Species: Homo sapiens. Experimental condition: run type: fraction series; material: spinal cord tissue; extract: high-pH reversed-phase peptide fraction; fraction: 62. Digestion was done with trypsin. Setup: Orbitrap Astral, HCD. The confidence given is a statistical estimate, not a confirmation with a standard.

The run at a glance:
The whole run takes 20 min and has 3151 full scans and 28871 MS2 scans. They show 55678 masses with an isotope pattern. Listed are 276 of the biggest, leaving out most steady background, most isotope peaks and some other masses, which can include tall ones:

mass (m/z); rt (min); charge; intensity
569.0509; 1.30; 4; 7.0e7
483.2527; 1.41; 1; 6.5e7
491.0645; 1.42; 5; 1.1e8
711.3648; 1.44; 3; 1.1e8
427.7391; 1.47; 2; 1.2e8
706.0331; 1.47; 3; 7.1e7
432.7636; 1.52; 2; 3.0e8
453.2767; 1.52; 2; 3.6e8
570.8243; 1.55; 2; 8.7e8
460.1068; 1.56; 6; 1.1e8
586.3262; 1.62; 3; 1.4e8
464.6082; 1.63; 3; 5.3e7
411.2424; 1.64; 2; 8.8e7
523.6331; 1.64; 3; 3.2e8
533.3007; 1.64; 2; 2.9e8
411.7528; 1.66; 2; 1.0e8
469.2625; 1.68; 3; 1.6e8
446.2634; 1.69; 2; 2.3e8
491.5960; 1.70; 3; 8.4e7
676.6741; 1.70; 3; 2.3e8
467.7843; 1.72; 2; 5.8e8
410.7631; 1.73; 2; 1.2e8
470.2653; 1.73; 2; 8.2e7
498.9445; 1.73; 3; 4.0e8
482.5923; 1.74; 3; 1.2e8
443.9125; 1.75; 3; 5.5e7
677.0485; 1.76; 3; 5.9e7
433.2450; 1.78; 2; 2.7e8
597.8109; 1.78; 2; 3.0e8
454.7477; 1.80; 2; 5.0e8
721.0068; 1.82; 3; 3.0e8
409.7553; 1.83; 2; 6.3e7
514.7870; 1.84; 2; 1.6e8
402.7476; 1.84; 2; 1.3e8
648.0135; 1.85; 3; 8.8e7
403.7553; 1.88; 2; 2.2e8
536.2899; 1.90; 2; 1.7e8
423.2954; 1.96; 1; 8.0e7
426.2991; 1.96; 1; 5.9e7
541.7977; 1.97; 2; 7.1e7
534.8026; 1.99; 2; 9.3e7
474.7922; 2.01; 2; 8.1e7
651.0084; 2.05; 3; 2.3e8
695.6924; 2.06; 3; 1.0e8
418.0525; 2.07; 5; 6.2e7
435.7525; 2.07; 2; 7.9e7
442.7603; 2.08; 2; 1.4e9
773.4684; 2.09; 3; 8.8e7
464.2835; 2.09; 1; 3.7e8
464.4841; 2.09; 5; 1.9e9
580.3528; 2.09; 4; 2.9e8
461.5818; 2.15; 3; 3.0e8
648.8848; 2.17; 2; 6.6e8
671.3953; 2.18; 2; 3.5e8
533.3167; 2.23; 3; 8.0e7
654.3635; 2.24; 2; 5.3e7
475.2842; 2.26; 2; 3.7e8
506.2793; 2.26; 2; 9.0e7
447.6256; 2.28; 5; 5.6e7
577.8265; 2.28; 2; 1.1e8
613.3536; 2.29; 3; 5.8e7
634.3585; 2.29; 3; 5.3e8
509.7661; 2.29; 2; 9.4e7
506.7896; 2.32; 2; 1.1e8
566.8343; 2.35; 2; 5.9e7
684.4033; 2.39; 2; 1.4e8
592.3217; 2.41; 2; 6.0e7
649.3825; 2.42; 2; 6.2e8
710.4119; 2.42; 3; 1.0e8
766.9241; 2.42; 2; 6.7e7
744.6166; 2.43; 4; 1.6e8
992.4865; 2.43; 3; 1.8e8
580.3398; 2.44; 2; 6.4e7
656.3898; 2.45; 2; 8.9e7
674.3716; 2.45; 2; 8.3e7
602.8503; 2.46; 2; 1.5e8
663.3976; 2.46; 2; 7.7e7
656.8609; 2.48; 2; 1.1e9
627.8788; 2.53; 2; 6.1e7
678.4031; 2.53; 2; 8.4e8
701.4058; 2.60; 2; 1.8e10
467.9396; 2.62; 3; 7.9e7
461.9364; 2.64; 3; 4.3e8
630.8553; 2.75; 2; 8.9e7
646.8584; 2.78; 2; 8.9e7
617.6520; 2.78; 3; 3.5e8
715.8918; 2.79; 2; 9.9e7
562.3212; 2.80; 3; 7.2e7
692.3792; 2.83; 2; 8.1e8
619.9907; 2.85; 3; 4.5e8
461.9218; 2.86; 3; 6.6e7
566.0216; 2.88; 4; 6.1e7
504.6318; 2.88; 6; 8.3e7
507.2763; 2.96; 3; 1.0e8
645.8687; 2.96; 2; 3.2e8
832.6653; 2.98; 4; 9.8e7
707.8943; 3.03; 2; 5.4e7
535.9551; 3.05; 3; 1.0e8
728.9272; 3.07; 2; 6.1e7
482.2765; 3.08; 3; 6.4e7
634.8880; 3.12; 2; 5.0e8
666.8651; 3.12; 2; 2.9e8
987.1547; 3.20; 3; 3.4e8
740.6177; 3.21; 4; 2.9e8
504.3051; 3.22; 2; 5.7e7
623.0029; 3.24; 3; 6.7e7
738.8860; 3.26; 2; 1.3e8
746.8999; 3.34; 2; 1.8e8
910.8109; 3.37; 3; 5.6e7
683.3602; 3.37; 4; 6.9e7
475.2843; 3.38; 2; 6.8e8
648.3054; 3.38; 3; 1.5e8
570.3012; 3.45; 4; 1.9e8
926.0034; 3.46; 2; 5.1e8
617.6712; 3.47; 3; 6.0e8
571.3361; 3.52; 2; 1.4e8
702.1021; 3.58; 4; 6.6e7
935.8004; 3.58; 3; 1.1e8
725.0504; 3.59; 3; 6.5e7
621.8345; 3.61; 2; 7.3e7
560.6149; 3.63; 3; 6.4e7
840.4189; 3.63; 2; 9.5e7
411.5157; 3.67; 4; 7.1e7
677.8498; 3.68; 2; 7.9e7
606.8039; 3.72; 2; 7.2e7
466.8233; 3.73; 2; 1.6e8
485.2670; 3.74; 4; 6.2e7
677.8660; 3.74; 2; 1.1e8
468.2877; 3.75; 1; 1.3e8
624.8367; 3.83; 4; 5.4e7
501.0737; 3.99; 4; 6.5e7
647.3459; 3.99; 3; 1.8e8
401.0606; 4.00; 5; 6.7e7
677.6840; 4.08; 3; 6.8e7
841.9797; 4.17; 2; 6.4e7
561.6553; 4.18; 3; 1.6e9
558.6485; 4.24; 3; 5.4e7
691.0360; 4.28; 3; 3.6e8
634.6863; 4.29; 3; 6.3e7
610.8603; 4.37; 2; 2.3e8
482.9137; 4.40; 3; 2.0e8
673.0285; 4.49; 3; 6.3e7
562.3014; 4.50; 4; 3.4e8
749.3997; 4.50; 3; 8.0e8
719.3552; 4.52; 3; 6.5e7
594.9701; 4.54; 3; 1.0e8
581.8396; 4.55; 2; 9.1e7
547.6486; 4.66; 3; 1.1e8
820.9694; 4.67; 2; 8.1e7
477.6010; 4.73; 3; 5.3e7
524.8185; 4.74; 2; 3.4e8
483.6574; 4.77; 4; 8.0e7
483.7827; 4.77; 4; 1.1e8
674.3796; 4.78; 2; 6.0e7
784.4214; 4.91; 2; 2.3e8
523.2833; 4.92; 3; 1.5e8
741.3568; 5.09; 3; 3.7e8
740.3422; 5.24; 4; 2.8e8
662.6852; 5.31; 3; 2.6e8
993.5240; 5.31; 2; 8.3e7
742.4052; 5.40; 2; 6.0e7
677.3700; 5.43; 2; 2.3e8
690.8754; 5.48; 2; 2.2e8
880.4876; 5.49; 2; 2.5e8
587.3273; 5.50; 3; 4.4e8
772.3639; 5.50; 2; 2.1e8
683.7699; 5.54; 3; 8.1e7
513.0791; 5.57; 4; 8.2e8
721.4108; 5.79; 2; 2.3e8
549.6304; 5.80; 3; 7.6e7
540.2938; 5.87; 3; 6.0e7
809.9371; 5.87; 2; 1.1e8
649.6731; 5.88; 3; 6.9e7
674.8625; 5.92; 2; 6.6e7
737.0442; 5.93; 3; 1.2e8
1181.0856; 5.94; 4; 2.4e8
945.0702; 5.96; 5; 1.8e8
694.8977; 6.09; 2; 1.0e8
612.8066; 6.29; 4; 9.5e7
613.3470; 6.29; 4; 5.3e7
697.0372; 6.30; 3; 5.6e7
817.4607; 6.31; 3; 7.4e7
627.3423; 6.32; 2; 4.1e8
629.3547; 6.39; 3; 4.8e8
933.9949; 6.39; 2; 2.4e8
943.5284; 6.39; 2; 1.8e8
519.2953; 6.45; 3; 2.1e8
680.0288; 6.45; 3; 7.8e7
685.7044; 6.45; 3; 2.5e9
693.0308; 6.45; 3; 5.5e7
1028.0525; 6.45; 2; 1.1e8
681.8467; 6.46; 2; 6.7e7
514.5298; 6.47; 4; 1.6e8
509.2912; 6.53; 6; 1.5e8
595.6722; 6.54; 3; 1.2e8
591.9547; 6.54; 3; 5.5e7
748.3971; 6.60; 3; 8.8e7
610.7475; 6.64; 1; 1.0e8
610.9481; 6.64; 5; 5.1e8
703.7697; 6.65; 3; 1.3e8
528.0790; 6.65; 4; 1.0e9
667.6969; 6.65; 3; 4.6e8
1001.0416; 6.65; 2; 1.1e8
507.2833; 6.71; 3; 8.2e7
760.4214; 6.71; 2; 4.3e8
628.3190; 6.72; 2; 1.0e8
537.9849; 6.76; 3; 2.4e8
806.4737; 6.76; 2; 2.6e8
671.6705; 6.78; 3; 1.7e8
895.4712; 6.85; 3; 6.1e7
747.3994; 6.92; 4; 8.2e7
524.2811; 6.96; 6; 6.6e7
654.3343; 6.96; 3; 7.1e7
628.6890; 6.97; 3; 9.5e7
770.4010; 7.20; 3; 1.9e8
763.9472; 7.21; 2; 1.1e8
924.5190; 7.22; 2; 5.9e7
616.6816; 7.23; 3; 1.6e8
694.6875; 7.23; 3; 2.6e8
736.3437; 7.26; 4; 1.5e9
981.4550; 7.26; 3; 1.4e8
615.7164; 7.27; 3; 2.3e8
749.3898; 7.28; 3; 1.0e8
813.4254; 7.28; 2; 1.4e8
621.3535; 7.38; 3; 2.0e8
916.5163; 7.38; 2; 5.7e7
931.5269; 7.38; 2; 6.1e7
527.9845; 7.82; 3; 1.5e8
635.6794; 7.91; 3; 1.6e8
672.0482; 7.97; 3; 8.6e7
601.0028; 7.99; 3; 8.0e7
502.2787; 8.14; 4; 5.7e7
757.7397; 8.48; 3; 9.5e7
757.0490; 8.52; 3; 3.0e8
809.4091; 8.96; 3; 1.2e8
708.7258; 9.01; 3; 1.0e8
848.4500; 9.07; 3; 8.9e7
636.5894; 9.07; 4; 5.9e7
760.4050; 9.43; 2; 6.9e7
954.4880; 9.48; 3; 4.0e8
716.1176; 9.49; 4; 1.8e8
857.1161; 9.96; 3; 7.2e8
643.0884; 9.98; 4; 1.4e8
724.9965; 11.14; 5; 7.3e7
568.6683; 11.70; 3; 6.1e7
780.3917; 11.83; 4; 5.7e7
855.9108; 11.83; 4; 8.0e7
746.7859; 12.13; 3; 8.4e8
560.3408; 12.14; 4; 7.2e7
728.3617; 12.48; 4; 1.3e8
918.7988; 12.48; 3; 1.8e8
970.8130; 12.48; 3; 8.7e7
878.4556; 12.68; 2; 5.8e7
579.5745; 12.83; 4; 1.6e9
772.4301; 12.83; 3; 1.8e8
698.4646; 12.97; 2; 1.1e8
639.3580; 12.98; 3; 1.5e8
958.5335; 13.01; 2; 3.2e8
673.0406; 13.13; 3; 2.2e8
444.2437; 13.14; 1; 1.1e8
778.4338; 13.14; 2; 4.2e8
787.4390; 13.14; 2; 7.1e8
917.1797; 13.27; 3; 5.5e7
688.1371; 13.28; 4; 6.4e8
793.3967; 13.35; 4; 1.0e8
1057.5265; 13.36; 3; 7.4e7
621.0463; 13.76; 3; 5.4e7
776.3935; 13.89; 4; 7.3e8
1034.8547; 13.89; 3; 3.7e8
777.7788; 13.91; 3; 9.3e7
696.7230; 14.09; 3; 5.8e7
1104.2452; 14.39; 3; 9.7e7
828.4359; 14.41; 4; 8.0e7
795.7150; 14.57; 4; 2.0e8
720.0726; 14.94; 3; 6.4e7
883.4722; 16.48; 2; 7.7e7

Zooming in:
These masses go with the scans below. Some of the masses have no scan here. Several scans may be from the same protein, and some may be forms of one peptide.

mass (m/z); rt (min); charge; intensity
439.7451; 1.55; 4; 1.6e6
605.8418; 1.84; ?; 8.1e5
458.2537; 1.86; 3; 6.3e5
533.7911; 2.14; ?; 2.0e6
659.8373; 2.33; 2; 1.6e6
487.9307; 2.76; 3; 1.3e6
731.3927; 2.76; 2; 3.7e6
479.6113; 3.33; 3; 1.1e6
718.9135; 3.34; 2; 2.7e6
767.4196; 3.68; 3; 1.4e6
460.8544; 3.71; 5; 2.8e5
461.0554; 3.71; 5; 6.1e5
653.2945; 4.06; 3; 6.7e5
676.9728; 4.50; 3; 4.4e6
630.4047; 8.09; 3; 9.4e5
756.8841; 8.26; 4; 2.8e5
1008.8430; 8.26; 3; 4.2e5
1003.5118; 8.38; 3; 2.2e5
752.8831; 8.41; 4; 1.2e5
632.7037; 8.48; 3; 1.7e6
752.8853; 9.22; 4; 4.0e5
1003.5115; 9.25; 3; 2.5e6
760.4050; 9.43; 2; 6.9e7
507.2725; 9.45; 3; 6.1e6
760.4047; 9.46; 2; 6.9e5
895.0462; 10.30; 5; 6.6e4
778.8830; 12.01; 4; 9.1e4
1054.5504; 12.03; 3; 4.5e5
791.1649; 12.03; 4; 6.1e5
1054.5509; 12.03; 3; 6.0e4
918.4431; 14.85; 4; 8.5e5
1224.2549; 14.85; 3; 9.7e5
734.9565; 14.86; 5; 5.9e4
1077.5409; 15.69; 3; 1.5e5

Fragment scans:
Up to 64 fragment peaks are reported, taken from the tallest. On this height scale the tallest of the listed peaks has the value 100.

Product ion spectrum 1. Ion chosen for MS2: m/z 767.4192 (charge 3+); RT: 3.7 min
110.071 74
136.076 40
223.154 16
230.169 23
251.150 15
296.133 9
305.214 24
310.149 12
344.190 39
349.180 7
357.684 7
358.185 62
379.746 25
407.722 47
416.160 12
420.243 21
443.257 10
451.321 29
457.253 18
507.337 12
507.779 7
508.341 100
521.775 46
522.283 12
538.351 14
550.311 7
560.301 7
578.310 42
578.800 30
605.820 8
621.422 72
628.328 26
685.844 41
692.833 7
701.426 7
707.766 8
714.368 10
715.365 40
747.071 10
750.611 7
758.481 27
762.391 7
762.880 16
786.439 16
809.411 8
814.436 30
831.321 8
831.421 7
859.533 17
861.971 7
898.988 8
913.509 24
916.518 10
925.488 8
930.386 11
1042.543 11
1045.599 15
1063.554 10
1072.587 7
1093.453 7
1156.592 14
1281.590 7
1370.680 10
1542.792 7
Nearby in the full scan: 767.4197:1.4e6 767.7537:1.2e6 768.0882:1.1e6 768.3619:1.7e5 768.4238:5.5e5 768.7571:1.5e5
Best match: (tmtpro)-DGTHVVENVDATHIGK(tmtpro), 99%
Protein: Coagulation factor XIII A chain (F13A1, P00488)
Annotated peaks: 110.071 -> immonium H; 223.154 -> internal HI-CO; 251.150 -> internal HI; 296.133 -> internal GTH; 305.214 -> intact tag; 310.149 -> internal ATH; 349.180 -> b4-H2O++; 358.185 -> b4++; 379.746 -> y4++; 407.722 -> b5++; 420.243 -> b1+; 451.321 -> y1+; 457.253 -> b6++; 508.341 -> y2+; 521.775 -> b7++; 550.311 -> a3+; 560.301 -> b3-H2O+; 578.310 -> b3+; 578.800 -> b8++; 621.422 -> y3+; 628.328 -> b9++; 685.844 -> b10++; 715.365 -> b4+; 758.481 -> y4+; 762.880 -> b12-H2O++; 786.439 -> a5+; 814.436 -> b5+; 831.421 -> b13-H2O++; 859.533 -> y5+; 861.971 -> y13++; 913.509 -> b6+; 925.488 -> b15++; 1042.543 -> b7+; 1045.599 -> y7+; 1156.592 -> b8+; 1370.680 -> b10+; 1542.792 -> b12+

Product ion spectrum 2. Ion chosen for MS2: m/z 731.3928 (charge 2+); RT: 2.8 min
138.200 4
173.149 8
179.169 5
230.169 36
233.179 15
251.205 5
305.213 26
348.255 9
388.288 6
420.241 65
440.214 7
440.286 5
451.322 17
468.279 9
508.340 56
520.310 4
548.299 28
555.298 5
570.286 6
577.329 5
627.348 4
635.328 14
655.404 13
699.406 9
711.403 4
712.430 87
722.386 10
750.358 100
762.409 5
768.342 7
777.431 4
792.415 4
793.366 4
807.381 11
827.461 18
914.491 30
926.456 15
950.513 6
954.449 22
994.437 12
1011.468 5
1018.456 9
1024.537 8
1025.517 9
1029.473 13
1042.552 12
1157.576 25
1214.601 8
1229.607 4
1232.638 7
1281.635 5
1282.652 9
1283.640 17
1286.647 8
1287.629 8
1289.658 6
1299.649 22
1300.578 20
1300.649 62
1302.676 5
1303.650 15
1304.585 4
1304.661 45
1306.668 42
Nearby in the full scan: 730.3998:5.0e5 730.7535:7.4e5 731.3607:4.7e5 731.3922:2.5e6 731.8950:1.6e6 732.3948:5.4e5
Best match: (tmtpro)-DQSDGFGK(tmtpro), 99%
Protein: Scinderin (SCIN, Q9Y6U3)
Annotated peaks: 305.213 -> intact tag; 420.241 -> b1+; 451.322 -> y1+; 508.340 -> y2+; 520.310 -> a2+; 548.299 -> b2+; 635.328 -> b3+; 655.404 -> y3+; 712.430 -> y4+; 722.386 -> precursor-H2O++; 750.358 -> b4+; 807.381 -> b5+; 827.461 -> y5+; 914.491 -> y6+; 926.456 -> a6+; 954.449 -> b6+; 994.437 -> b7-NH3+; 1011.468 -> b7+; 1024.537 -> y7-H2O+; 1025.517 -> y7-NH3+; 1042.552 -> y7+

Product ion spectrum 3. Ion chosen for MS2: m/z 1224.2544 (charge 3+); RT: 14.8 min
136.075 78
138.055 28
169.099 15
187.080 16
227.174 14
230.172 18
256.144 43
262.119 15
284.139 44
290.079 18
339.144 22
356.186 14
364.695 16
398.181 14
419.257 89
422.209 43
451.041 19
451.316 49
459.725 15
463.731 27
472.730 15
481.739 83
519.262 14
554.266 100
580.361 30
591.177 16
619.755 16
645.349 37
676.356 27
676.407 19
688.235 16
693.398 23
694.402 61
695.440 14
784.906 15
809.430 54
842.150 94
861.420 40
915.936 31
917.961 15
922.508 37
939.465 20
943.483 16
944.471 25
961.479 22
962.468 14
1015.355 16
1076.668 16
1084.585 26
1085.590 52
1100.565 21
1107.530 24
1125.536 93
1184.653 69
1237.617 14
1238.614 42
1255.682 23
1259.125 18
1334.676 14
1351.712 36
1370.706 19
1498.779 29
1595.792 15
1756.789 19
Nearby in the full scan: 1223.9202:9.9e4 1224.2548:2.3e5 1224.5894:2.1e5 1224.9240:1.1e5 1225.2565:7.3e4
Best match: (tmtpro)-NPETDTYILFNPWC(cam)EDDAVYLDNEK(tmtpro) with an M+1 precursor, 99%
Protein: Coagulation factor XIII A chain (F13A1, P00488)
Annotated peaks: 136.075 -> immonium Y; 227.174 -> internal IL; 256.144 -> internal PW-CO; 262.119 -> internal FN; 284.139 -> internal PW; 290.079 -> internal C(cam)E; 398.181 -> internal NPW; 419.257 -> b1+; 451.316 -> y1+; 580.361 -> y2+; 645.349 -> b3+; 676.407 -> y3-H2O+; 688.235 -> internal PWC(cam)ED; 694.402 -> y3+; 809.430 -> y4+; 861.420 -> b5+; 922.508 -> y5+; 944.471 -> b6-H2O+; 962.468 -> b6+; 1085.590 -> y6+; 1107.530 -> b7-H2O+; 1125.536 -> b7+; 1184.653 -> y7+; 1238.614 -> b8+; 1255.682 -> y8+; 1334.676 -> b9-NH3+; 1351.712 -> b9+; 1370.706 -> y9+; 1498.779 -> b10+; 1595.792 -> b11-NH3+; 1756.789 -> y12-H2O+

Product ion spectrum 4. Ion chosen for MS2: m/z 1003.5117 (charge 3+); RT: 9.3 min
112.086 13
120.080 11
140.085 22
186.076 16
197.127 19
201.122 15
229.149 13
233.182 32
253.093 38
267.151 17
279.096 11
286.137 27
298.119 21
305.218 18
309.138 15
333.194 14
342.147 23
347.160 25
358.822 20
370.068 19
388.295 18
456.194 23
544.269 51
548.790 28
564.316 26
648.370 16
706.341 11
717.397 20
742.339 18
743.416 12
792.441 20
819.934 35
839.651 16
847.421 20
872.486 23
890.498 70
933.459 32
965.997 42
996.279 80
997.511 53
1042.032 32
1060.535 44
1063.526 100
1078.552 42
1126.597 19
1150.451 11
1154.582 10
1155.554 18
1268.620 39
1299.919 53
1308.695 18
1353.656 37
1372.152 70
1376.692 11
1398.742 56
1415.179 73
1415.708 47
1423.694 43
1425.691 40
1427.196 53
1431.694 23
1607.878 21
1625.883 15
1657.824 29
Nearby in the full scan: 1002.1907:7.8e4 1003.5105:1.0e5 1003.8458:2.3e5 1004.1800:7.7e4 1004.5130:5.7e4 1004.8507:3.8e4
Best match: (tmtpro)-QMAYENLNDK(tmtpro)DQELGEYLAR, 90%
Protein: Secretogranin-2 (SCG2, P13521)
Annotated peaks: 112.086 -> immonium R-NH3; 564.316 -> b2+; 933.459 -> y8-NH3+; 965.997 -> b11++; 997.511 -> precursor-H2O+++; 1060.535 -> y9-H2O+; 1078.552 -> y9+; 1154.582 -> b7+; 1268.620 -> b8+; 1607.878 -> y11-H2O+; 1625.883 -> y11+

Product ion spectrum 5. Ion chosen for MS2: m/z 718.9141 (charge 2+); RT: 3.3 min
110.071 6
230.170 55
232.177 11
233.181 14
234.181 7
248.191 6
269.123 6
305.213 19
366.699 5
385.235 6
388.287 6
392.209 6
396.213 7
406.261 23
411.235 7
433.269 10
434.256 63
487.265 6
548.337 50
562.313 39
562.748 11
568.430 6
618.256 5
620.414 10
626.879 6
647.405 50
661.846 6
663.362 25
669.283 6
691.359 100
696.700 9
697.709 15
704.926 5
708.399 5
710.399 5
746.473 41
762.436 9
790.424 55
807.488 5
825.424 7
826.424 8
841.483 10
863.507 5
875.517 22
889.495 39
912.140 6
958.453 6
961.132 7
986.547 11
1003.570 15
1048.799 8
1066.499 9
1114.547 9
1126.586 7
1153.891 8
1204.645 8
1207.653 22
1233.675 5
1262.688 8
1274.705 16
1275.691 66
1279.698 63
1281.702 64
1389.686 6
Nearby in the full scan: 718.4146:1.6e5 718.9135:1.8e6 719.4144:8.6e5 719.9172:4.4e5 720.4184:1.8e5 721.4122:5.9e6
Best match: (tmtpro)-EQEVVD(-h2o)K(tmtpro), 90%
Protein: Protein S100-B (S100B, P04271)
Annotated peaks: 305.213 -> intact tag; 406.261 -> a1+; 434.256 -> b1+; 548.337 -> y2+; 562.313 -> b2+; 647.405 -> y3+; 663.362 -> a3+; 691.359 -> b3+; 710.399 -> precursor-NH3++; 746.473 -> y4+; 762.436 -> a4+; 790.424 -> b4+; 875.517 -> y5+; 889.495 -> b5+; 986.547 -> y6-NH3+; 1003.570 -> y6+

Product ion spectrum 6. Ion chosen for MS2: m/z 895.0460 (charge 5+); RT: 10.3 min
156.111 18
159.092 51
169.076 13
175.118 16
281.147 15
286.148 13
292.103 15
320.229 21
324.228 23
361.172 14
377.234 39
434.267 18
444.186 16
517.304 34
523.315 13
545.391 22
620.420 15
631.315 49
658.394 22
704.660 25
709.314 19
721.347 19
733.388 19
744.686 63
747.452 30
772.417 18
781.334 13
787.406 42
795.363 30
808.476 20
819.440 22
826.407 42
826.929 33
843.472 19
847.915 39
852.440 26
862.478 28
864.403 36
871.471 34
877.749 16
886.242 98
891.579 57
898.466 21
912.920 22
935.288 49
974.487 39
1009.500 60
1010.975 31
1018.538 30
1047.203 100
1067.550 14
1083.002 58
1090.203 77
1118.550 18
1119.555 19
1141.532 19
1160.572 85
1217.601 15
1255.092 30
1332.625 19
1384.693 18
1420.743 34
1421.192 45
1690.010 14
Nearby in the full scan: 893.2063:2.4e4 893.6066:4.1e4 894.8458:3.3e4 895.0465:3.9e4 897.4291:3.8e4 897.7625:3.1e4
Best match: (tmtpro)-ELTVDPTAAGDVRPIMHHPPN(deam)QIDDLETQWGVGSSPQR with an M+2 precursor, 30%; alternatively (tmtpro)-ELTVDPTAAGDVRPIMHHPPNQIDDLETQ(deam)WGVGSSPQR with an M+2 precursor, 20%; alternatively (tmtpro)-ELTVDPTAAGDVRPIMHHPPNQ(deam)IDDLETQWGVGSSPQR with an M+2 precursor, 5%
Protein: Kinesin-like protein KIF2A (KIF2A, O00139), if the peptide is right
Annotated peaks under the best match: 159.092 -> immonium W; 175.118 -> y1+; 286.148 -> y2-NH3+; 631.315 -> y6+; 747.452 -> b4+; 787.406 -> y8+; 862.478 -> b5+

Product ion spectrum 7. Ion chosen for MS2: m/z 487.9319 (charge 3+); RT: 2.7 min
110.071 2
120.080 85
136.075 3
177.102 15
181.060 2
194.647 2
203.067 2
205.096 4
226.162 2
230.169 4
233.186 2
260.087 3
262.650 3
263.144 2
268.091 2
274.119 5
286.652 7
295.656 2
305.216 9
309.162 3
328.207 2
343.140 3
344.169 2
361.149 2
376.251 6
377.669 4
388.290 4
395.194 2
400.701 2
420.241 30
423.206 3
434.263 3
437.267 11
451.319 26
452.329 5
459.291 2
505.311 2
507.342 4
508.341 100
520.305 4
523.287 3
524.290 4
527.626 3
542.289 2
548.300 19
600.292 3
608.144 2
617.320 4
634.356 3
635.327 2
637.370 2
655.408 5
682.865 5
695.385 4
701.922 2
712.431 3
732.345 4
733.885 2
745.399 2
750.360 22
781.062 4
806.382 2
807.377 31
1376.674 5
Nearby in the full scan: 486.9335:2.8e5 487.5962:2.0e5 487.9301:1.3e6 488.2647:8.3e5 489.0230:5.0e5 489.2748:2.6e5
Same neutral mass as scan 2, in a different charge state and at about the same time. Recurring here: scan 2's b2+, b3+, b4+, b5+, y1+, y2+, y3+ and y4+.
Best match: (tmtpro)-DQSDGFGK(tmtpro), 99%
Protein: Scinderin (SCIN, Q9Y6U3)
Annotated peaks: 120.080 -> immonium F; 177.102 -> internal GF-CO; 203.067 -> internal SD; 205.096 -> internal GF; 226.162 -> y1++; 260.087 -> internal SDG; 305.216 -> intact tag; 328.207 -> y3++; 420.241 -> b1+; 451.319 -> y1+; 508.341 -> y2+; 520.305 -> a2+; 548.300 -> b2+; 617.320 -> b3-H2O+; 635.327 -> b3+; 655.408 -> y3+; 712.431 -> y4+; 732.345 -> b4-H2O+; 750.360 -> b4+; 807.377 -> b5+

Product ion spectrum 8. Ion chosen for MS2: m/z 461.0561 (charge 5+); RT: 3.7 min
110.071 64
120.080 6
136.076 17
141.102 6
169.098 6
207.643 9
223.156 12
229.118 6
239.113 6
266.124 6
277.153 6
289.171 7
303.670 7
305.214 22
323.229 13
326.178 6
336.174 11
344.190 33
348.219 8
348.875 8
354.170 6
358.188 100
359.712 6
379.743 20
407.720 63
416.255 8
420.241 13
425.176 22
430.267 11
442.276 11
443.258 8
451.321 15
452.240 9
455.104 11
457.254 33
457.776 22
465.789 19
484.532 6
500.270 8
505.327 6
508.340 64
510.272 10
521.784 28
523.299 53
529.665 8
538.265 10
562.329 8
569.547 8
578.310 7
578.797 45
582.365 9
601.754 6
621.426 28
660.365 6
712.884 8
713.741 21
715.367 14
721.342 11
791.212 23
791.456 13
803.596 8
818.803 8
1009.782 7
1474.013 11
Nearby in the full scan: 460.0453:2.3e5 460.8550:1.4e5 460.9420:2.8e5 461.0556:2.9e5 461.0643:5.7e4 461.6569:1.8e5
Best match: (tmtpro)-DGTHVVENVDATHIGK(tmtpro) with an M+1 precursor, 99%
Protein: Coagulation factor XIII A chain (F13A1, P00488)
Annotated peaks: 110.071 -> immonium H; 229.118 -> internal VE; 239.113 -> internal TH; 305.214 -> intact tag; 358.188 -> b4++; 379.743 -> y4++; 407.720 -> b5++; 420.241 -> b1+; 425.176 -> internal DATH; 430.267 -> y5++; 451.321 -> y1+; 457.254 -> b6++; 465.789 -> y6++; 508.340 -> y2+; 521.784 -> b7++; 523.299 -> y7++; 578.310 -> b3+; 578.797 -> b8++; 621.426 -> y3+; 715.367 -> b4+

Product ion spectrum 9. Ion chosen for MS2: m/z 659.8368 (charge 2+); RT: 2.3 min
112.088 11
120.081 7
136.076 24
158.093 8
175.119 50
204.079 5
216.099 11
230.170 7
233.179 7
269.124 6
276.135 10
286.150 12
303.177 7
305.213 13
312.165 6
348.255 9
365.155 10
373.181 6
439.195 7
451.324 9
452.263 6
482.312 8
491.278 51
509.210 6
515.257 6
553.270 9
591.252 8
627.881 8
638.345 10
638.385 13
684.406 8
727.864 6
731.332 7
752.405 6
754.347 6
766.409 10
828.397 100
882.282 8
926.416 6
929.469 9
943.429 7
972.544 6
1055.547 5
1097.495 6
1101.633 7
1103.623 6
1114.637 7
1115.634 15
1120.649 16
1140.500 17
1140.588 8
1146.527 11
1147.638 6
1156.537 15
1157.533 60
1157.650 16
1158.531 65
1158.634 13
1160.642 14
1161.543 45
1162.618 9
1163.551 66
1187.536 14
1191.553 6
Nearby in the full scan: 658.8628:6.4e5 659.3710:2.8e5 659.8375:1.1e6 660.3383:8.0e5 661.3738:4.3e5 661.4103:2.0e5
Best match: (tmtpro)-ADFQYSQR, 99%
Protein: Alpha/beta hydrolase domain-containing protein 17A (ABHD17A, Q96GS6)
Annotated peaks: 112.088 -> immonium R-NH3; 120.081 -> immonium F; 136.076 -> immonium Y; 158.093 -> y1-NH3+; 175.119 -> y1+; 286.150 -> y2-NH3+; 303.177 -> y2+; 305.213 -> intact tag; 348.255 -> a1+; 373.181 -> y3-NH3+; 439.195 -> internal FQY; 491.278 -> b2+; 553.270 -> y4+; 638.345 -> b3+; 766.409 -> b4+; 828.397 -> y6+; 929.469 -> b5+; 943.429 -> y7+

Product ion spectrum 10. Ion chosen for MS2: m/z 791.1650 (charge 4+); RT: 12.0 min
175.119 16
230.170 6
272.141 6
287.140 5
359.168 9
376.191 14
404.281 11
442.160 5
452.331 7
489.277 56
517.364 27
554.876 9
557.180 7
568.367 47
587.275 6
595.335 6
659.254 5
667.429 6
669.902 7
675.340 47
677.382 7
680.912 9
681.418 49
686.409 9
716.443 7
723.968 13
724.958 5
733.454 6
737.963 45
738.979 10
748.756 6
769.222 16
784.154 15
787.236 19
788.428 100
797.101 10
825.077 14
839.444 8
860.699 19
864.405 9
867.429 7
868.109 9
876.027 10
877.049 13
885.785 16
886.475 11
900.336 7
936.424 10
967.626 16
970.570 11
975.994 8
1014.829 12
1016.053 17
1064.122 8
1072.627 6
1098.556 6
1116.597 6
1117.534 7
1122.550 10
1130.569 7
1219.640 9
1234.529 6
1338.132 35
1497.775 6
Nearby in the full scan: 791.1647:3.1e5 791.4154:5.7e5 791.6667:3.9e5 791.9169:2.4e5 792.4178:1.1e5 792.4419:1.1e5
Best match: (tmtpro)-VLGEK(tmtpro)PELPDGGDDDDIIADISNR, 90%
Protein: Scinderin (SCIN, Q9Y6U3)
Annotated peaks: 175.119 -> y1+; 272.141 -> y2-NH3+; 359.168 -> y3-NH3+; 376.191 -> y3+; 404.281 -> b1+; 489.277 -> y4+; 517.364 -> b2+; 557.180 -> internal PDGGDD; 568.367 -> b5++; 587.275 -> y5-NH3+; 675.340 -> y6+; 681.418 -> b7++; 737.963 -> b8++; 788.428 -> y7+; 1016.053 -> b14++; 1122.550 -> b16-NH3++

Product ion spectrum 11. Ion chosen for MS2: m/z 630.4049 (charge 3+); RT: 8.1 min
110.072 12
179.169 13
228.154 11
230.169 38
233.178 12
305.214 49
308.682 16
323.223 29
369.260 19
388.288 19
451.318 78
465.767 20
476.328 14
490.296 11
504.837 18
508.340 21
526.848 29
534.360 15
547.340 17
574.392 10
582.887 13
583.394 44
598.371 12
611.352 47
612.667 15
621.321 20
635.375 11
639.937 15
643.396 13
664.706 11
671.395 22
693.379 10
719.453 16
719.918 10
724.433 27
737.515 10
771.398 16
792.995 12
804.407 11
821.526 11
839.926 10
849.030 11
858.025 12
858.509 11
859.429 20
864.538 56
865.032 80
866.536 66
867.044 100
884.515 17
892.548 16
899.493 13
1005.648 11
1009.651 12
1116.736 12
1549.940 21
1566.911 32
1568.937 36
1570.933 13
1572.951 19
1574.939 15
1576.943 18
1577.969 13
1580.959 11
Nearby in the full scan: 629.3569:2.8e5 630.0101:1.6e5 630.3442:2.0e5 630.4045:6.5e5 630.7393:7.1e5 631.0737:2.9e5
Best match: (tmtpro)-K(tmtpro)LTTLLC(cam)K(tmtpro), 99%
Protein: Phosphatidylinositol 3,4,5-trisphosphate 5-phosphatase 1 (INPP5D, Q92835)
Annotated peaks: 305.214 -> intact tag; 369.260 -> b1++; 451.318 -> y1+; 476.328 -> b3++; 526.848 -> b4++; 574.392 -> b5-H2O++; 583.394 -> b5++; 611.352 -> y2+; 639.937 -> b6++; 724.433 -> y3+; 737.515 -> b1+

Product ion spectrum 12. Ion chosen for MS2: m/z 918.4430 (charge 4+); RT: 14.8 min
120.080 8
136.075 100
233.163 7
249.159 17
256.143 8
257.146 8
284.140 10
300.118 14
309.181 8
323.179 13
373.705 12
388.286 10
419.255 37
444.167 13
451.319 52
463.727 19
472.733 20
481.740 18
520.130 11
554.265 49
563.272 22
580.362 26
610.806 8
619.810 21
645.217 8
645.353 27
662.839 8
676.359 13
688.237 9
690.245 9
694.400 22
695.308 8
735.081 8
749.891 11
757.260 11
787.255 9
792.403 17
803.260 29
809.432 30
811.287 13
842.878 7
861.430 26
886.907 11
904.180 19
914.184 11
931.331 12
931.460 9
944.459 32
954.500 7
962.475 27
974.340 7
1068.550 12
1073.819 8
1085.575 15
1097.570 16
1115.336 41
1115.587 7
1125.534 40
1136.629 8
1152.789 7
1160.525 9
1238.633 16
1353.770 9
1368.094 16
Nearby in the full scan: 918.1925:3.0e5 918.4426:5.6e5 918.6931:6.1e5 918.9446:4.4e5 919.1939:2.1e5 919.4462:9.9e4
Best match: (tmtpro)-NPETDTYILFNPWC(cam)EDDAVYLDNEK(tmtpro) with an M+1 precursor, 90%
Protein: Coagulation factor XIII A chain (F13A1, P00488)
Annotated peaks: 120.080 -> immonium F; 136.075 -> immonium Y; 256.143 -> internal PW-CO; 284.140 -> internal PW; 419.255 -> b1+; 444.167 -> internal PWC(cam); 451.319 -> y1+; 520.130 -> internal C(cam)EDD; 580.362 -> y2+; 645.353 -> b3+; 688.237 -> internal PWC(cam)ED; 694.400 -> y3+; 792.403 -> y4-NH3+; 809.432 -> y4+; 861.430 -> b5+; 944.459 -> b6-H2O+; 962.475 -> b6+; 1068.550 -> y6-NH3+; 1085.575 -> y6+; 1125.534 -> b7+; 1238.633 -> b8+

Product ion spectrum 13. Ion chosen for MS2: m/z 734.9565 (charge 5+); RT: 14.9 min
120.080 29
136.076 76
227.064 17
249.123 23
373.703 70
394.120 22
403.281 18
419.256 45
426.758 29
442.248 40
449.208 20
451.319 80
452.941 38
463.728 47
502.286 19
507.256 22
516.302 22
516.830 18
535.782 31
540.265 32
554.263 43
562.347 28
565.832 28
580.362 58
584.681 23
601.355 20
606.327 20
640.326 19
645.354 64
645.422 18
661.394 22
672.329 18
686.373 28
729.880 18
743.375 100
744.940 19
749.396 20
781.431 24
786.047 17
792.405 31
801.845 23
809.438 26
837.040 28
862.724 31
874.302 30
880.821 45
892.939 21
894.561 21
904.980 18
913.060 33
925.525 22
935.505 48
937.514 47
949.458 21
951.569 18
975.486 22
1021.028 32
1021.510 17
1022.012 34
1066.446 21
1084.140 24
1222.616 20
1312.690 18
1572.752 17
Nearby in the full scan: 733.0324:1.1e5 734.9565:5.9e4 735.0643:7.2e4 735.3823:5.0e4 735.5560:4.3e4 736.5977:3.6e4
Best match: (tmtpro)-NPETDTYILFNPWC(cam)EDDAVYLDNEK(tmtpro) with an M+1 precursor, 85%
Protein: Coagulation factor XIII A chain (F13A1, P00488)
Annotated peaks: 120.080 -> immonium F; 136.076 -> immonium Y; 419.256 -> b1+; 451.319 -> y1+; 516.302 -> b2+; 562.347 -> y2-H2O+; 580.362 -> y2+; 645.354 -> b3+; 743.375 -> y10++; 792.405 -> y4-NH3+; 809.438 -> y4+

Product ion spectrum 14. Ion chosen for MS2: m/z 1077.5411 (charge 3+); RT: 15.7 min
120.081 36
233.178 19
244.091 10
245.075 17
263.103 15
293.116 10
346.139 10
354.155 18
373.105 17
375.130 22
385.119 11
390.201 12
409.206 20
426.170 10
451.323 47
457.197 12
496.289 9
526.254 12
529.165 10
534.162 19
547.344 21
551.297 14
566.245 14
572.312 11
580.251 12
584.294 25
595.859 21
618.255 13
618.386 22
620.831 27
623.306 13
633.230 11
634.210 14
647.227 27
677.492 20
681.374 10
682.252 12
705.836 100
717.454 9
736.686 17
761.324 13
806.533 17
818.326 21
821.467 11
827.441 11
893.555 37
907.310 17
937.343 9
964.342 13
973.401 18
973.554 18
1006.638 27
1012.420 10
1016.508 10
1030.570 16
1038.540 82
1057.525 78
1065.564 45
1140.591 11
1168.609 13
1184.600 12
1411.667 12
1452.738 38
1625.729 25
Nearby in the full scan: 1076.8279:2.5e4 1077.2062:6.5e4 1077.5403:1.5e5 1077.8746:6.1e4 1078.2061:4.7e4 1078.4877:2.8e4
Best match: (tmtpro)-ELAEQYENEMFDYEQLSELLK(tmtpro) with an M+1 precursor, 90%
Protein: Dedicator of cytokinesis protein 1 (DOCK1, Q14185)
Annotated peaks: 120.081 -> immonium F; 426.170 -> internal FDY; 451.323 -> y1+; 547.344 -> b2+; 618.386 -> b3+; 677.492 -> y3+; 806.533 -> y4+; 893.555 -> y5+; 1006.638 -> y6+; 1038.540 -> b6+

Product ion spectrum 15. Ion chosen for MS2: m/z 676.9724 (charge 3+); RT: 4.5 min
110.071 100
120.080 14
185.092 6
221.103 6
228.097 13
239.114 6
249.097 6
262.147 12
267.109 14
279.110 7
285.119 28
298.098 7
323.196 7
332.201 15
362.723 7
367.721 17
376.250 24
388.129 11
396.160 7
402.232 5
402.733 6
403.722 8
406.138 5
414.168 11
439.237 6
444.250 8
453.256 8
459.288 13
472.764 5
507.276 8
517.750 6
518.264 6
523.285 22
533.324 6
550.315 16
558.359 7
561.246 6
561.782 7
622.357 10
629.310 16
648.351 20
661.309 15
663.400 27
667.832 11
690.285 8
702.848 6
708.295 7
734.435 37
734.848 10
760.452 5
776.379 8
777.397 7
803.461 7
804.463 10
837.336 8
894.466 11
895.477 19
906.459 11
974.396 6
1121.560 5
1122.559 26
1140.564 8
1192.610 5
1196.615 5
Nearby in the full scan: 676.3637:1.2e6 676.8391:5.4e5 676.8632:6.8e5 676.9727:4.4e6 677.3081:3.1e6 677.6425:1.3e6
Best match: (tmtpro)-AM(ox)VTTAC(cam)HEFFEHE, 99%
Protein: Protein S100-B (S100B, P04271)
Annotated peaks: 110.071 -> immonium H; 120.080 -> immonium F; 267.109 -> y2-H2O+; 285.119 -> y2+; 376.250 -> b1+; 414.168 -> y3+; 459.288 -> b2-CH4SO+; 523.285 -> b2+; 558.359 -> b3-CH4SO+; 561.246 -> internal HEFF; 622.357 -> b3+; 661.309 -> b9++; 690.285 -> y5-H2O+; 708.295 -> y5+; 734.848 -> b10++; 760.452 -> b5-CH4SO+; 837.336 -> y6+; 895.477 -> b6+; 974.396 -> y7+

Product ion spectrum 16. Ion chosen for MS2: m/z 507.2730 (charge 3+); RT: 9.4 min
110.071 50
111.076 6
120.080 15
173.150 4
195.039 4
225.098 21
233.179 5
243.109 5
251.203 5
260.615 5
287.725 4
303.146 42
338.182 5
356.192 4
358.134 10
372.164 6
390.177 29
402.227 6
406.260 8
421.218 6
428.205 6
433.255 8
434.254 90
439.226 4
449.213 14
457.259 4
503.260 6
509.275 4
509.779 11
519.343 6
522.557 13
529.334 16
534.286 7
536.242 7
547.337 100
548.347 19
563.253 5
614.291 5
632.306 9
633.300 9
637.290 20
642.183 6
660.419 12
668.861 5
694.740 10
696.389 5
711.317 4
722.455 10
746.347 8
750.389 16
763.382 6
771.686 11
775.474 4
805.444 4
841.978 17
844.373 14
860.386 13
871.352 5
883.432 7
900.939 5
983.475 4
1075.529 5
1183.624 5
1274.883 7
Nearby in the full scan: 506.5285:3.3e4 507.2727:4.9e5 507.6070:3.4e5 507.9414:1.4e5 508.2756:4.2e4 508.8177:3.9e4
Best match: (tmtpro)-ELINNELSHF, 99%
Protein: Protein S100-B (S100B, P04271)
Annotated peaks: 110.071 -> immonium H; 120.080 -> immonium F; 225.098 -> internal SH; 303.146 -> y2+; 338.182 -> internal LSH; 358.134 -> internal NNE; 372.164 -> y3-H2O+; 390.177 -> y3+; 406.260 -> a1+; 434.254 -> b1+; 503.260 -> y4+; 519.343 -> a2+; 529.334 -> b2-H2O+; 547.337 -> b2+; 614.291 -> y5-H2O+; 632.306 -> y5+; 660.419 -> b3+; 668.861 -> b9-H2O++; 746.347 -> y6+; 860.386 -> y7+

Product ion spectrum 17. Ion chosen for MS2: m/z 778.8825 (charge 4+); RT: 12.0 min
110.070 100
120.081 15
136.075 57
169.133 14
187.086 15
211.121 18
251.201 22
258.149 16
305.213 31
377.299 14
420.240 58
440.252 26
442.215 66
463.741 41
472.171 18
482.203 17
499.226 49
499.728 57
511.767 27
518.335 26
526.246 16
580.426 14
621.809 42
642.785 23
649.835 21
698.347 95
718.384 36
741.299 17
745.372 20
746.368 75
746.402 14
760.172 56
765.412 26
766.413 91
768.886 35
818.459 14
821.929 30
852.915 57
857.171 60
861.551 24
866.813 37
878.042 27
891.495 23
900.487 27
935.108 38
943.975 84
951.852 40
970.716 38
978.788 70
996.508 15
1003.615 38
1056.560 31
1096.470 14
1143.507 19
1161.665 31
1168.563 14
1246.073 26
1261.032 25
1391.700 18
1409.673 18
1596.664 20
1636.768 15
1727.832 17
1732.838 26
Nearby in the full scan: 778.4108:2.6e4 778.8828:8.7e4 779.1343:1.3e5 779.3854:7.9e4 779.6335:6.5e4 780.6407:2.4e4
Best match: (tmtpro)-DYYHDLDPEEARDWLYFEK(tmtpro), 90%
Protein: Heat shock 70 kDa protein 12B (HSPA12B, Q96MM6)
Annotated peaks: 110.070 -> immonium H; 120.081 -> immonium F; 136.075 -> immonium Y; 305.213 -> intact tag; 420.240 -> b1+; 442.215 -> b4++; 499.728 -> b5++; 746.368 -> b3+; 766.413 -> y9++; 821.929 -> y10-H2O++; 943.975 -> y12++

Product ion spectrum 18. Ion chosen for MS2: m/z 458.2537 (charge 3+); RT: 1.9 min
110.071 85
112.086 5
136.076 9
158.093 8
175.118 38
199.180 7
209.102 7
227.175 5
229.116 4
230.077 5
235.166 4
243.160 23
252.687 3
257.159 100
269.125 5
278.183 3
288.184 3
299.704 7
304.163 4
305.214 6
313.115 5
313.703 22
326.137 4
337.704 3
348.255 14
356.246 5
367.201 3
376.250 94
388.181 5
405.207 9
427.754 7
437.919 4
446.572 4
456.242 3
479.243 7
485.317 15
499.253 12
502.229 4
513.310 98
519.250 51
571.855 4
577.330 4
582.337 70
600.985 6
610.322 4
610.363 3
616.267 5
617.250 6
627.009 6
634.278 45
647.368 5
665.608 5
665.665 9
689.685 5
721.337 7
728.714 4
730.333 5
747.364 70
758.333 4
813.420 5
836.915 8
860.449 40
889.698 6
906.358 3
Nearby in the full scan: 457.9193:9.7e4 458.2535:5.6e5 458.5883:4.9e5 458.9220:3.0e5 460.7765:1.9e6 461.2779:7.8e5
Best match: (tmtpro)-AHLLDNTER, 99%
Protein: Vesicle transport through interaction with t-SNAREs homolog 1A (VTI1A, Q96AJ9)
Annotated peaks: 110.071 -> immonium H; 112.086 -> immonium R-NH3; 158.093 -> y1-NH3+; 175.118 -> y1+; 199.180 -> internal LL-CO; 227.175 -> internal LL; 229.116 -> internal LD; 230.077 -> internal DN; 257.159 -> b2++; 304.163 -> y2+; 305.214 -> intact tag; 313.703 -> b3++; 348.255 -> a1+; 376.250 -> b1+; 388.181 -> y3-NH3+; 405.207 -> y3+; 427.754 -> b5++; 456.242 -> internal LLDN; 485.317 -> a2+; 499.253 -> y8++; 502.229 -> y4-NH3+; 513.310 -> b2+; 519.250 -> y4+; 616.267 -> y5-H2O+; 617.250 -> y5-NH3+; 634.278 -> y5+; 730.333 -> y6-NH3+; 747.364 -> y6+; 860.449 -> y7+

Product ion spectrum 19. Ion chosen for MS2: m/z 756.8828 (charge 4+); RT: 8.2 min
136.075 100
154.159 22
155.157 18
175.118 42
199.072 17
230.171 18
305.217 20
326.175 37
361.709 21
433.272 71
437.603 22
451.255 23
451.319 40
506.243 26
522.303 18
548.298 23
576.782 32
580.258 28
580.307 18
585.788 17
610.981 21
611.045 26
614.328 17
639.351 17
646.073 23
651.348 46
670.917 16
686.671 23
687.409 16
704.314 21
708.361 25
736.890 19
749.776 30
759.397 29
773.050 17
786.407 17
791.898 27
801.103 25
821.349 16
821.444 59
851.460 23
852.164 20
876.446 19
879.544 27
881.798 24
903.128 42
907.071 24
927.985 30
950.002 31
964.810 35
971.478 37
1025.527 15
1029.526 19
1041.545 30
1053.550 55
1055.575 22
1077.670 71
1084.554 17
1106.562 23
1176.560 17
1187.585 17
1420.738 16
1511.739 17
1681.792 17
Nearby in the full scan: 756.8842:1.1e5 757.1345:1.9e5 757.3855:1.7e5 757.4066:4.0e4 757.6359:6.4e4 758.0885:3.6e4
Best match: (tmtpro)-QM(ox)AYENLNDK(tmtpro)DQELGEYLAR, 99%
Protein: Secretogranin-2 (SCG2, P13521)
Annotated peaks: 136.075 -> immonium Y; 175.118 -> y1+; 326.175 -> y5++; 433.272 -> b1+; 522.303 -> y4+; 580.307 -> b2+; 651.348 -> b3+; 708.361 -> y6+; 821.444 -> y7+; 927.985 -> y13++; 1029.526 -> b12-NH3++; 1041.545 -> y15++; 1176.560 -> y10-NH3+; 1187.585 -> b15++

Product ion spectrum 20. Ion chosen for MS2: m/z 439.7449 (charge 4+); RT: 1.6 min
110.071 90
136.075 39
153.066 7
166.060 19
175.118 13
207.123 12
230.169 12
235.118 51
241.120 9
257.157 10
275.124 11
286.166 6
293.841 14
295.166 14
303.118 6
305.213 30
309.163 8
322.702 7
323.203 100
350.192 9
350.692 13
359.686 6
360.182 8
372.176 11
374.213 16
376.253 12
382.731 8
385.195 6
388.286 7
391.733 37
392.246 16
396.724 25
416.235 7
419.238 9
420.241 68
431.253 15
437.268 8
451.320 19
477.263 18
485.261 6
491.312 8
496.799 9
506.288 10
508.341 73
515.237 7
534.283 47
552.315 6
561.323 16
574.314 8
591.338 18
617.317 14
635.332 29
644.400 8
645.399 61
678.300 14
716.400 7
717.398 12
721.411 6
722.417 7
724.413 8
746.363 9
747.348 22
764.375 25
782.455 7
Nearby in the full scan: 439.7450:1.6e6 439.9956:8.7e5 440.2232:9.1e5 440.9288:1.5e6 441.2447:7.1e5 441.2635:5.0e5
Best match: (tmtpro)-DNTELPHHGK(tmtpro), 99%
Protein: Phosphatidylinositol 3,4,5-trisphosphate 5-phosphatase 1 (INPP5D, Q92835)
Annotated peaks: 110.071 -> immonium H; 207.123 -> internal PH-CO; 235.118 -> internal PH; 275.124 -> internal HH; 293.841 -> y5+++; 305.213 -> intact tag; 323.203 -> y3++; 372.176 -> internal PHH; 391.733 -> y4++; 392.246 -> a1+; 420.241 -> b1+; 451.320 -> y1+; 485.261 -> internal LPHH; 491.312 -> y2-NH3+; 496.799 -> y6++; 506.288 -> a2+; 508.341 -> y2+; 534.283 -> b2+; 552.315 -> y7-H2O++; 561.323 -> y7++; 617.317 -> b3-H2O+; 635.332 -> b3+; 645.399 -> y3+; 746.363 -> b4-H2O+; 747.348 -> b4-NH3+; 764.375 -> b4+; 782.455 -> y4+

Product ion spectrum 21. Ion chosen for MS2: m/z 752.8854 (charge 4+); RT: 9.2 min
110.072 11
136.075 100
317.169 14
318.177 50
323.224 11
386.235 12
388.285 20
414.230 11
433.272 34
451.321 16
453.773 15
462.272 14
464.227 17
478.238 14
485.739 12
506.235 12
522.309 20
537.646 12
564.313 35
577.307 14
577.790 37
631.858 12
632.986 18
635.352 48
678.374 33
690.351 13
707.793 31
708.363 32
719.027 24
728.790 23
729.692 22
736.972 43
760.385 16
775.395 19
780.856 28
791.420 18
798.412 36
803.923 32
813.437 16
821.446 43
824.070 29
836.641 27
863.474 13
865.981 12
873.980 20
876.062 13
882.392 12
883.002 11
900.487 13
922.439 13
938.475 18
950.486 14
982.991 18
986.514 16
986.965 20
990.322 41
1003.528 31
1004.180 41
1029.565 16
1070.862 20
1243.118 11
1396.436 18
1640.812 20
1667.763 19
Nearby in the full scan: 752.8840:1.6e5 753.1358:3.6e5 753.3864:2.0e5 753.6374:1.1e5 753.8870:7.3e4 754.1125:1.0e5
Relative to scan 19, this peptide measures about 15.99 Da lighter. Recurring here: that scan's b1+, y4+, y6+ and y7+. Moved by the same mass: scan 19's b2+ to 564.313, b3+ to 635.352.
Best match: (tmtpro)-QMAYENLNDK(tmtpro)DQELGEYLAR, 90%
Protein: Secretogranin-2 (SCG2, P13521)
Annotated peaks: 136.075 -> immonium Y; 317.169 -> y5-H2O++; 433.272 -> b1+; 522.309 -> y4+; 564.313 -> b2+; 635.352 -> b3+; 690.351 -> y6-H2O+; 708.363 -> y6+; 791.420 -> internal DK(tmtpro)DQ; 798.412 -> b4+; 813.437 -> y11++; 821.446 -> y7+; 950.486 -> y8+

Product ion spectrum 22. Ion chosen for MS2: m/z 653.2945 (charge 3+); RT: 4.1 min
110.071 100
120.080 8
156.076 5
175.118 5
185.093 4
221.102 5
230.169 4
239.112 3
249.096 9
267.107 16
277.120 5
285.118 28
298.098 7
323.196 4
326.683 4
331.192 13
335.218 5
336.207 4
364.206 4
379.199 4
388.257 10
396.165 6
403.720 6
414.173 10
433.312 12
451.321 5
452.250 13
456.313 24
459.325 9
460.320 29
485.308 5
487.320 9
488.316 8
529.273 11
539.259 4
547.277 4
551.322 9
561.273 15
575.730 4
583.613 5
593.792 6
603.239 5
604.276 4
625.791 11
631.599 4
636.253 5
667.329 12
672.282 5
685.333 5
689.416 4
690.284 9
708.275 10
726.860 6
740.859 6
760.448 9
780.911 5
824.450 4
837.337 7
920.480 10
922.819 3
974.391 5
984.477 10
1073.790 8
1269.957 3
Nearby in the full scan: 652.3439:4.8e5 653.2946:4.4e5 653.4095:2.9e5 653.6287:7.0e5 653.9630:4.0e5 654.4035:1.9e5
Relative to scan 15, this peptide measures about 71.03 Da lighter. Shared peaks include scan 15's y2+, y6+ and y7+. Shifted by that mass, divided by the ion's charge: that scan's b2+ to 452.250 (b1+ here), b3+ to 551.322 (b2+ here), b6+ to 824.450 (b5+ here), b9++ to 625.791 (b8++ here).
Best match: (tmtpro)-M(ox)VTTAC(cam)HEFFEHE, 99%
Protein: Protein S100-B (S100B, P04271)
Annotated peaks: 110.071 -> immonium H; 120.080 -> immonium F; 267.107 -> y2-H2O+; 277.120 -> internal EF; 285.118 -> y2+; 298.098 -> internal C(cam)H; 396.165 -> internal HEF-H2O; 414.173 -> internal HEF; 452.250 -> b1+; 487.320 -> b2-CH4SO+; 551.322 -> b2+; 561.273 -> b7++; 603.239 -> y9++; 625.791 -> b8++; 689.416 -> b4-CH4SO+; 690.284 -> y5-H2O+; 760.448 -> b5-CH4SO+; 824.450 -> b5+; 837.337 -> y6+; 920.480 -> b6-CH4SO+; 974.391 -> y7+; 984.477 -> b6+

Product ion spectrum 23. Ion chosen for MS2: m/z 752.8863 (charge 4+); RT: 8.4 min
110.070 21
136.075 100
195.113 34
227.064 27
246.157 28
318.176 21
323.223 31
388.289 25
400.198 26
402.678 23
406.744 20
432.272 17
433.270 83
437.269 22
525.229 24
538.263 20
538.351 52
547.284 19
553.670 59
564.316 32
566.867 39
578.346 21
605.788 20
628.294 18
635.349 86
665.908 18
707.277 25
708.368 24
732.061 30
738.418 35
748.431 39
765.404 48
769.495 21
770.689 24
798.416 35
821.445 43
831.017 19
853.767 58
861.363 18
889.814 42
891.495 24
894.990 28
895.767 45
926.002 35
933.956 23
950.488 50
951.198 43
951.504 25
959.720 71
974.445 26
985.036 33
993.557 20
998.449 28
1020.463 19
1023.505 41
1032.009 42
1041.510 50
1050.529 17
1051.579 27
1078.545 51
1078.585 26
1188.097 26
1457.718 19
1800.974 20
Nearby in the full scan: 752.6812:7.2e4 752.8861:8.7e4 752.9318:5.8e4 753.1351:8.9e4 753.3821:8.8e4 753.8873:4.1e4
The same precursor as scan 21. The peaks in common include scan 21's b1+, b2+, b3+, b4+, y6+, y7+ and y8+.
Best match: (tmtpro)-QMAYENLNDK(tmtpro)DQELGEYLAR, 99%
Protein: Secretogranin-2 (SCG2, P13521)
Annotated peaks: 136.075 -> immonium Y; 246.157 -> y2+; 433.270 -> b1+; 547.284 -> b2-NH3+; 564.316 -> b2+; 635.349 -> b3+; 708.368 -> y6+; 798.416 -> b4+; 821.445 -> y7+; 950.488 -> y8+; 1023.505 -> b6-H2O+; 1041.510 -> b6+; 1078.545 -> y9+

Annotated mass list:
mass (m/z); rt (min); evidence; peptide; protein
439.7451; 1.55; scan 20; (tmtpro)-DNTELPHHGK(tmtpro); INPP5D
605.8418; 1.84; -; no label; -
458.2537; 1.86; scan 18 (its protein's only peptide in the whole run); (tmtpro)-AHLLDNTER; VTI1A (rests on one peptide)
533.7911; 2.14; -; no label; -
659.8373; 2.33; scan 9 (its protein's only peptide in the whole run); (tmtpro)-ADFQYSQR; ABHD17A (rests on one peptide)
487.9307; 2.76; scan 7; (tmtpro)-DQSDGFGK(tmtpro); SCIN
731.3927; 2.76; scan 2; (tmtpro)-DQSDGFGK(tmtpro); SCIN
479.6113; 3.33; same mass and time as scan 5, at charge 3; (tmtpro)-EQEVVD(-h2o)K(tmtpro); S100B
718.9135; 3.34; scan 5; (tmtpro)-EQEVVD(-h2o)K(tmtpro); S100B
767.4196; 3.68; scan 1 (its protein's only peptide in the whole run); (tmtpro)-DGTHVVENVDATHIGK(tmtpro); F13A1 (rests on one peptide)
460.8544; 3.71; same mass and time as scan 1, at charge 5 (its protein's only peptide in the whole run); (tmtpro)-DGTHVVENVDATHIGK(tmtpro); F13A1 (rests on one peptide)
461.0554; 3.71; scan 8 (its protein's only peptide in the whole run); (tmtpro)-DGTHVVENVDATHIGK(tmtpro) with an M+1 precursor; F13A1 (rests on one peptide)
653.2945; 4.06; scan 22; (tmtpro)-M(ox)VTTAC(cam)HEFFEHE; S100B
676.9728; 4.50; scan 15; (tmtpro)-AM(ox)VTTAC(cam)HEFFEHE; S100B
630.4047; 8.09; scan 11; (tmtpro)-K(tmtpro)LTTLLC(cam)K(tmtpro); INPP5D
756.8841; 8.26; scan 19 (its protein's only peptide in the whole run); (tmtpro)-QM(ox)AYENLNDK(tmtpro)DQELGEYLAR; SCG2 (rests on one peptide)
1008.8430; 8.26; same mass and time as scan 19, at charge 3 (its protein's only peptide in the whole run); (tmtpro)-QM(ox)AYENLNDK(tmtpro)DQELGEYLAR; SCG2 (rests on one peptide)
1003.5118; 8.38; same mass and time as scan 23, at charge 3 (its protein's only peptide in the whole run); (tmtpro)-QMAYENLNDK(tmtpro)DQELGEYLAR; SCG2 (rests on one peptide)
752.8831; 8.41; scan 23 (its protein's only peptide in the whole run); (tmtpro)-QMAYENLNDK(tmtpro)DQELGEYLAR; SCG2 (rests on one peptide)
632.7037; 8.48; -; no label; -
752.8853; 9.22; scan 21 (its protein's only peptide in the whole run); (tmtpro)-QMAYENLNDK(tmtpro)DQELGEYLAR; SCG2 (rests on one peptide)
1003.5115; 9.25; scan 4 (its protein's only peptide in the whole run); (tmtpro)-QMAYENLNDK(tmtpro)DQELGEYLAR; SCG2 (rests on one peptide)
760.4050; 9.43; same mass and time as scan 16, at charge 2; (tmtpro)-ELINNELSHF; S100B
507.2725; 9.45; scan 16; (tmtpro)-ELINNELSHF; S100B
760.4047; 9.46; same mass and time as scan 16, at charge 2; (tmtpro)-ELINNELSHF; S100B
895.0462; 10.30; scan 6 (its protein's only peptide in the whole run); (tmtpro)-ELTVDPTAAGDVRPIMHHPPN(deam)QIDDLETQWGVGSSPQR with an M+2 precursor (only a guess); KIF2A, if the peptide is right (rests on one peptide)
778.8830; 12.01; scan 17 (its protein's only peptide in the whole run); (tmtpro)-DYYHDLDPEEARDWLYFEK(tmtpro); HSPA12B (rests on one peptide)
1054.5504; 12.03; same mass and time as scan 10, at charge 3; (tmtpro)-VLGEK(tmtpro)PELPDGGDDDDIIADISNR; SCIN
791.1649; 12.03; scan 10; (tmtpro)-VLGEK(tmtpro)PELPDGGDDDDIIADISNR; SCIN
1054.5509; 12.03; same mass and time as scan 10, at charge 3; (tmtpro)-VLGEK(tmtpro)PELPDGGDDDDIIADISNR; SCIN
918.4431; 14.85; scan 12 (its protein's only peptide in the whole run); (tmtpro)-NPETDTYILFNPWC(cam)EDDAVYLDNEK(tmtpro) with an M+1 precursor; F13A1 (rests on one peptide)
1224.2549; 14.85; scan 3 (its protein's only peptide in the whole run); (tmtpro)-NPETDTYILFNPWC(cam)EDDAVYLDNEK(tmtpro) with an M+1 precursor; F13A1 (rests on one peptide)
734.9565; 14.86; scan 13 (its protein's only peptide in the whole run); (tmtpro)-NPETDTYILFNPWC(cam)EDDAVYLDNEK(tmtpro) with an M+1 precursor; F13A1 (rests on one peptide)
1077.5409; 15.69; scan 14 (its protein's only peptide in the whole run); (tmtpro)-ELAEQYENEMFDYEQLSELLK(tmtpro) with an M+1 precursor; DOCK1 (rests on one peptide)

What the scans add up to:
- Scans 1, 3, 8, 12 and 13: 2 peptides of Coagulation factor XIII A chain (F13A1, P00488). These scans cover residues 176-200 and 448-463 of its 732 residues.
- Scans 2, 7 and 10: 2 peptides of Scinderin (SCIN, Q9Y6U3). These scans cover residues 223-246 and 351-358 of its 715 residues.
- Scans 5, 15, 16 and 22: 4 peptides of Protein S100-B (S100B, P04271). These scans cover residues 35-44, 50-56 and 79-92 of its 92 residues.
- Scans 11 and 20: 2 peptides of Phosphatidylinositol 3,4,5-trisphosphate 5-phosphatase 1 (INPP5D, Q92835). These scans cover residues 211-218 and 1163-1172 of its 1189 residues.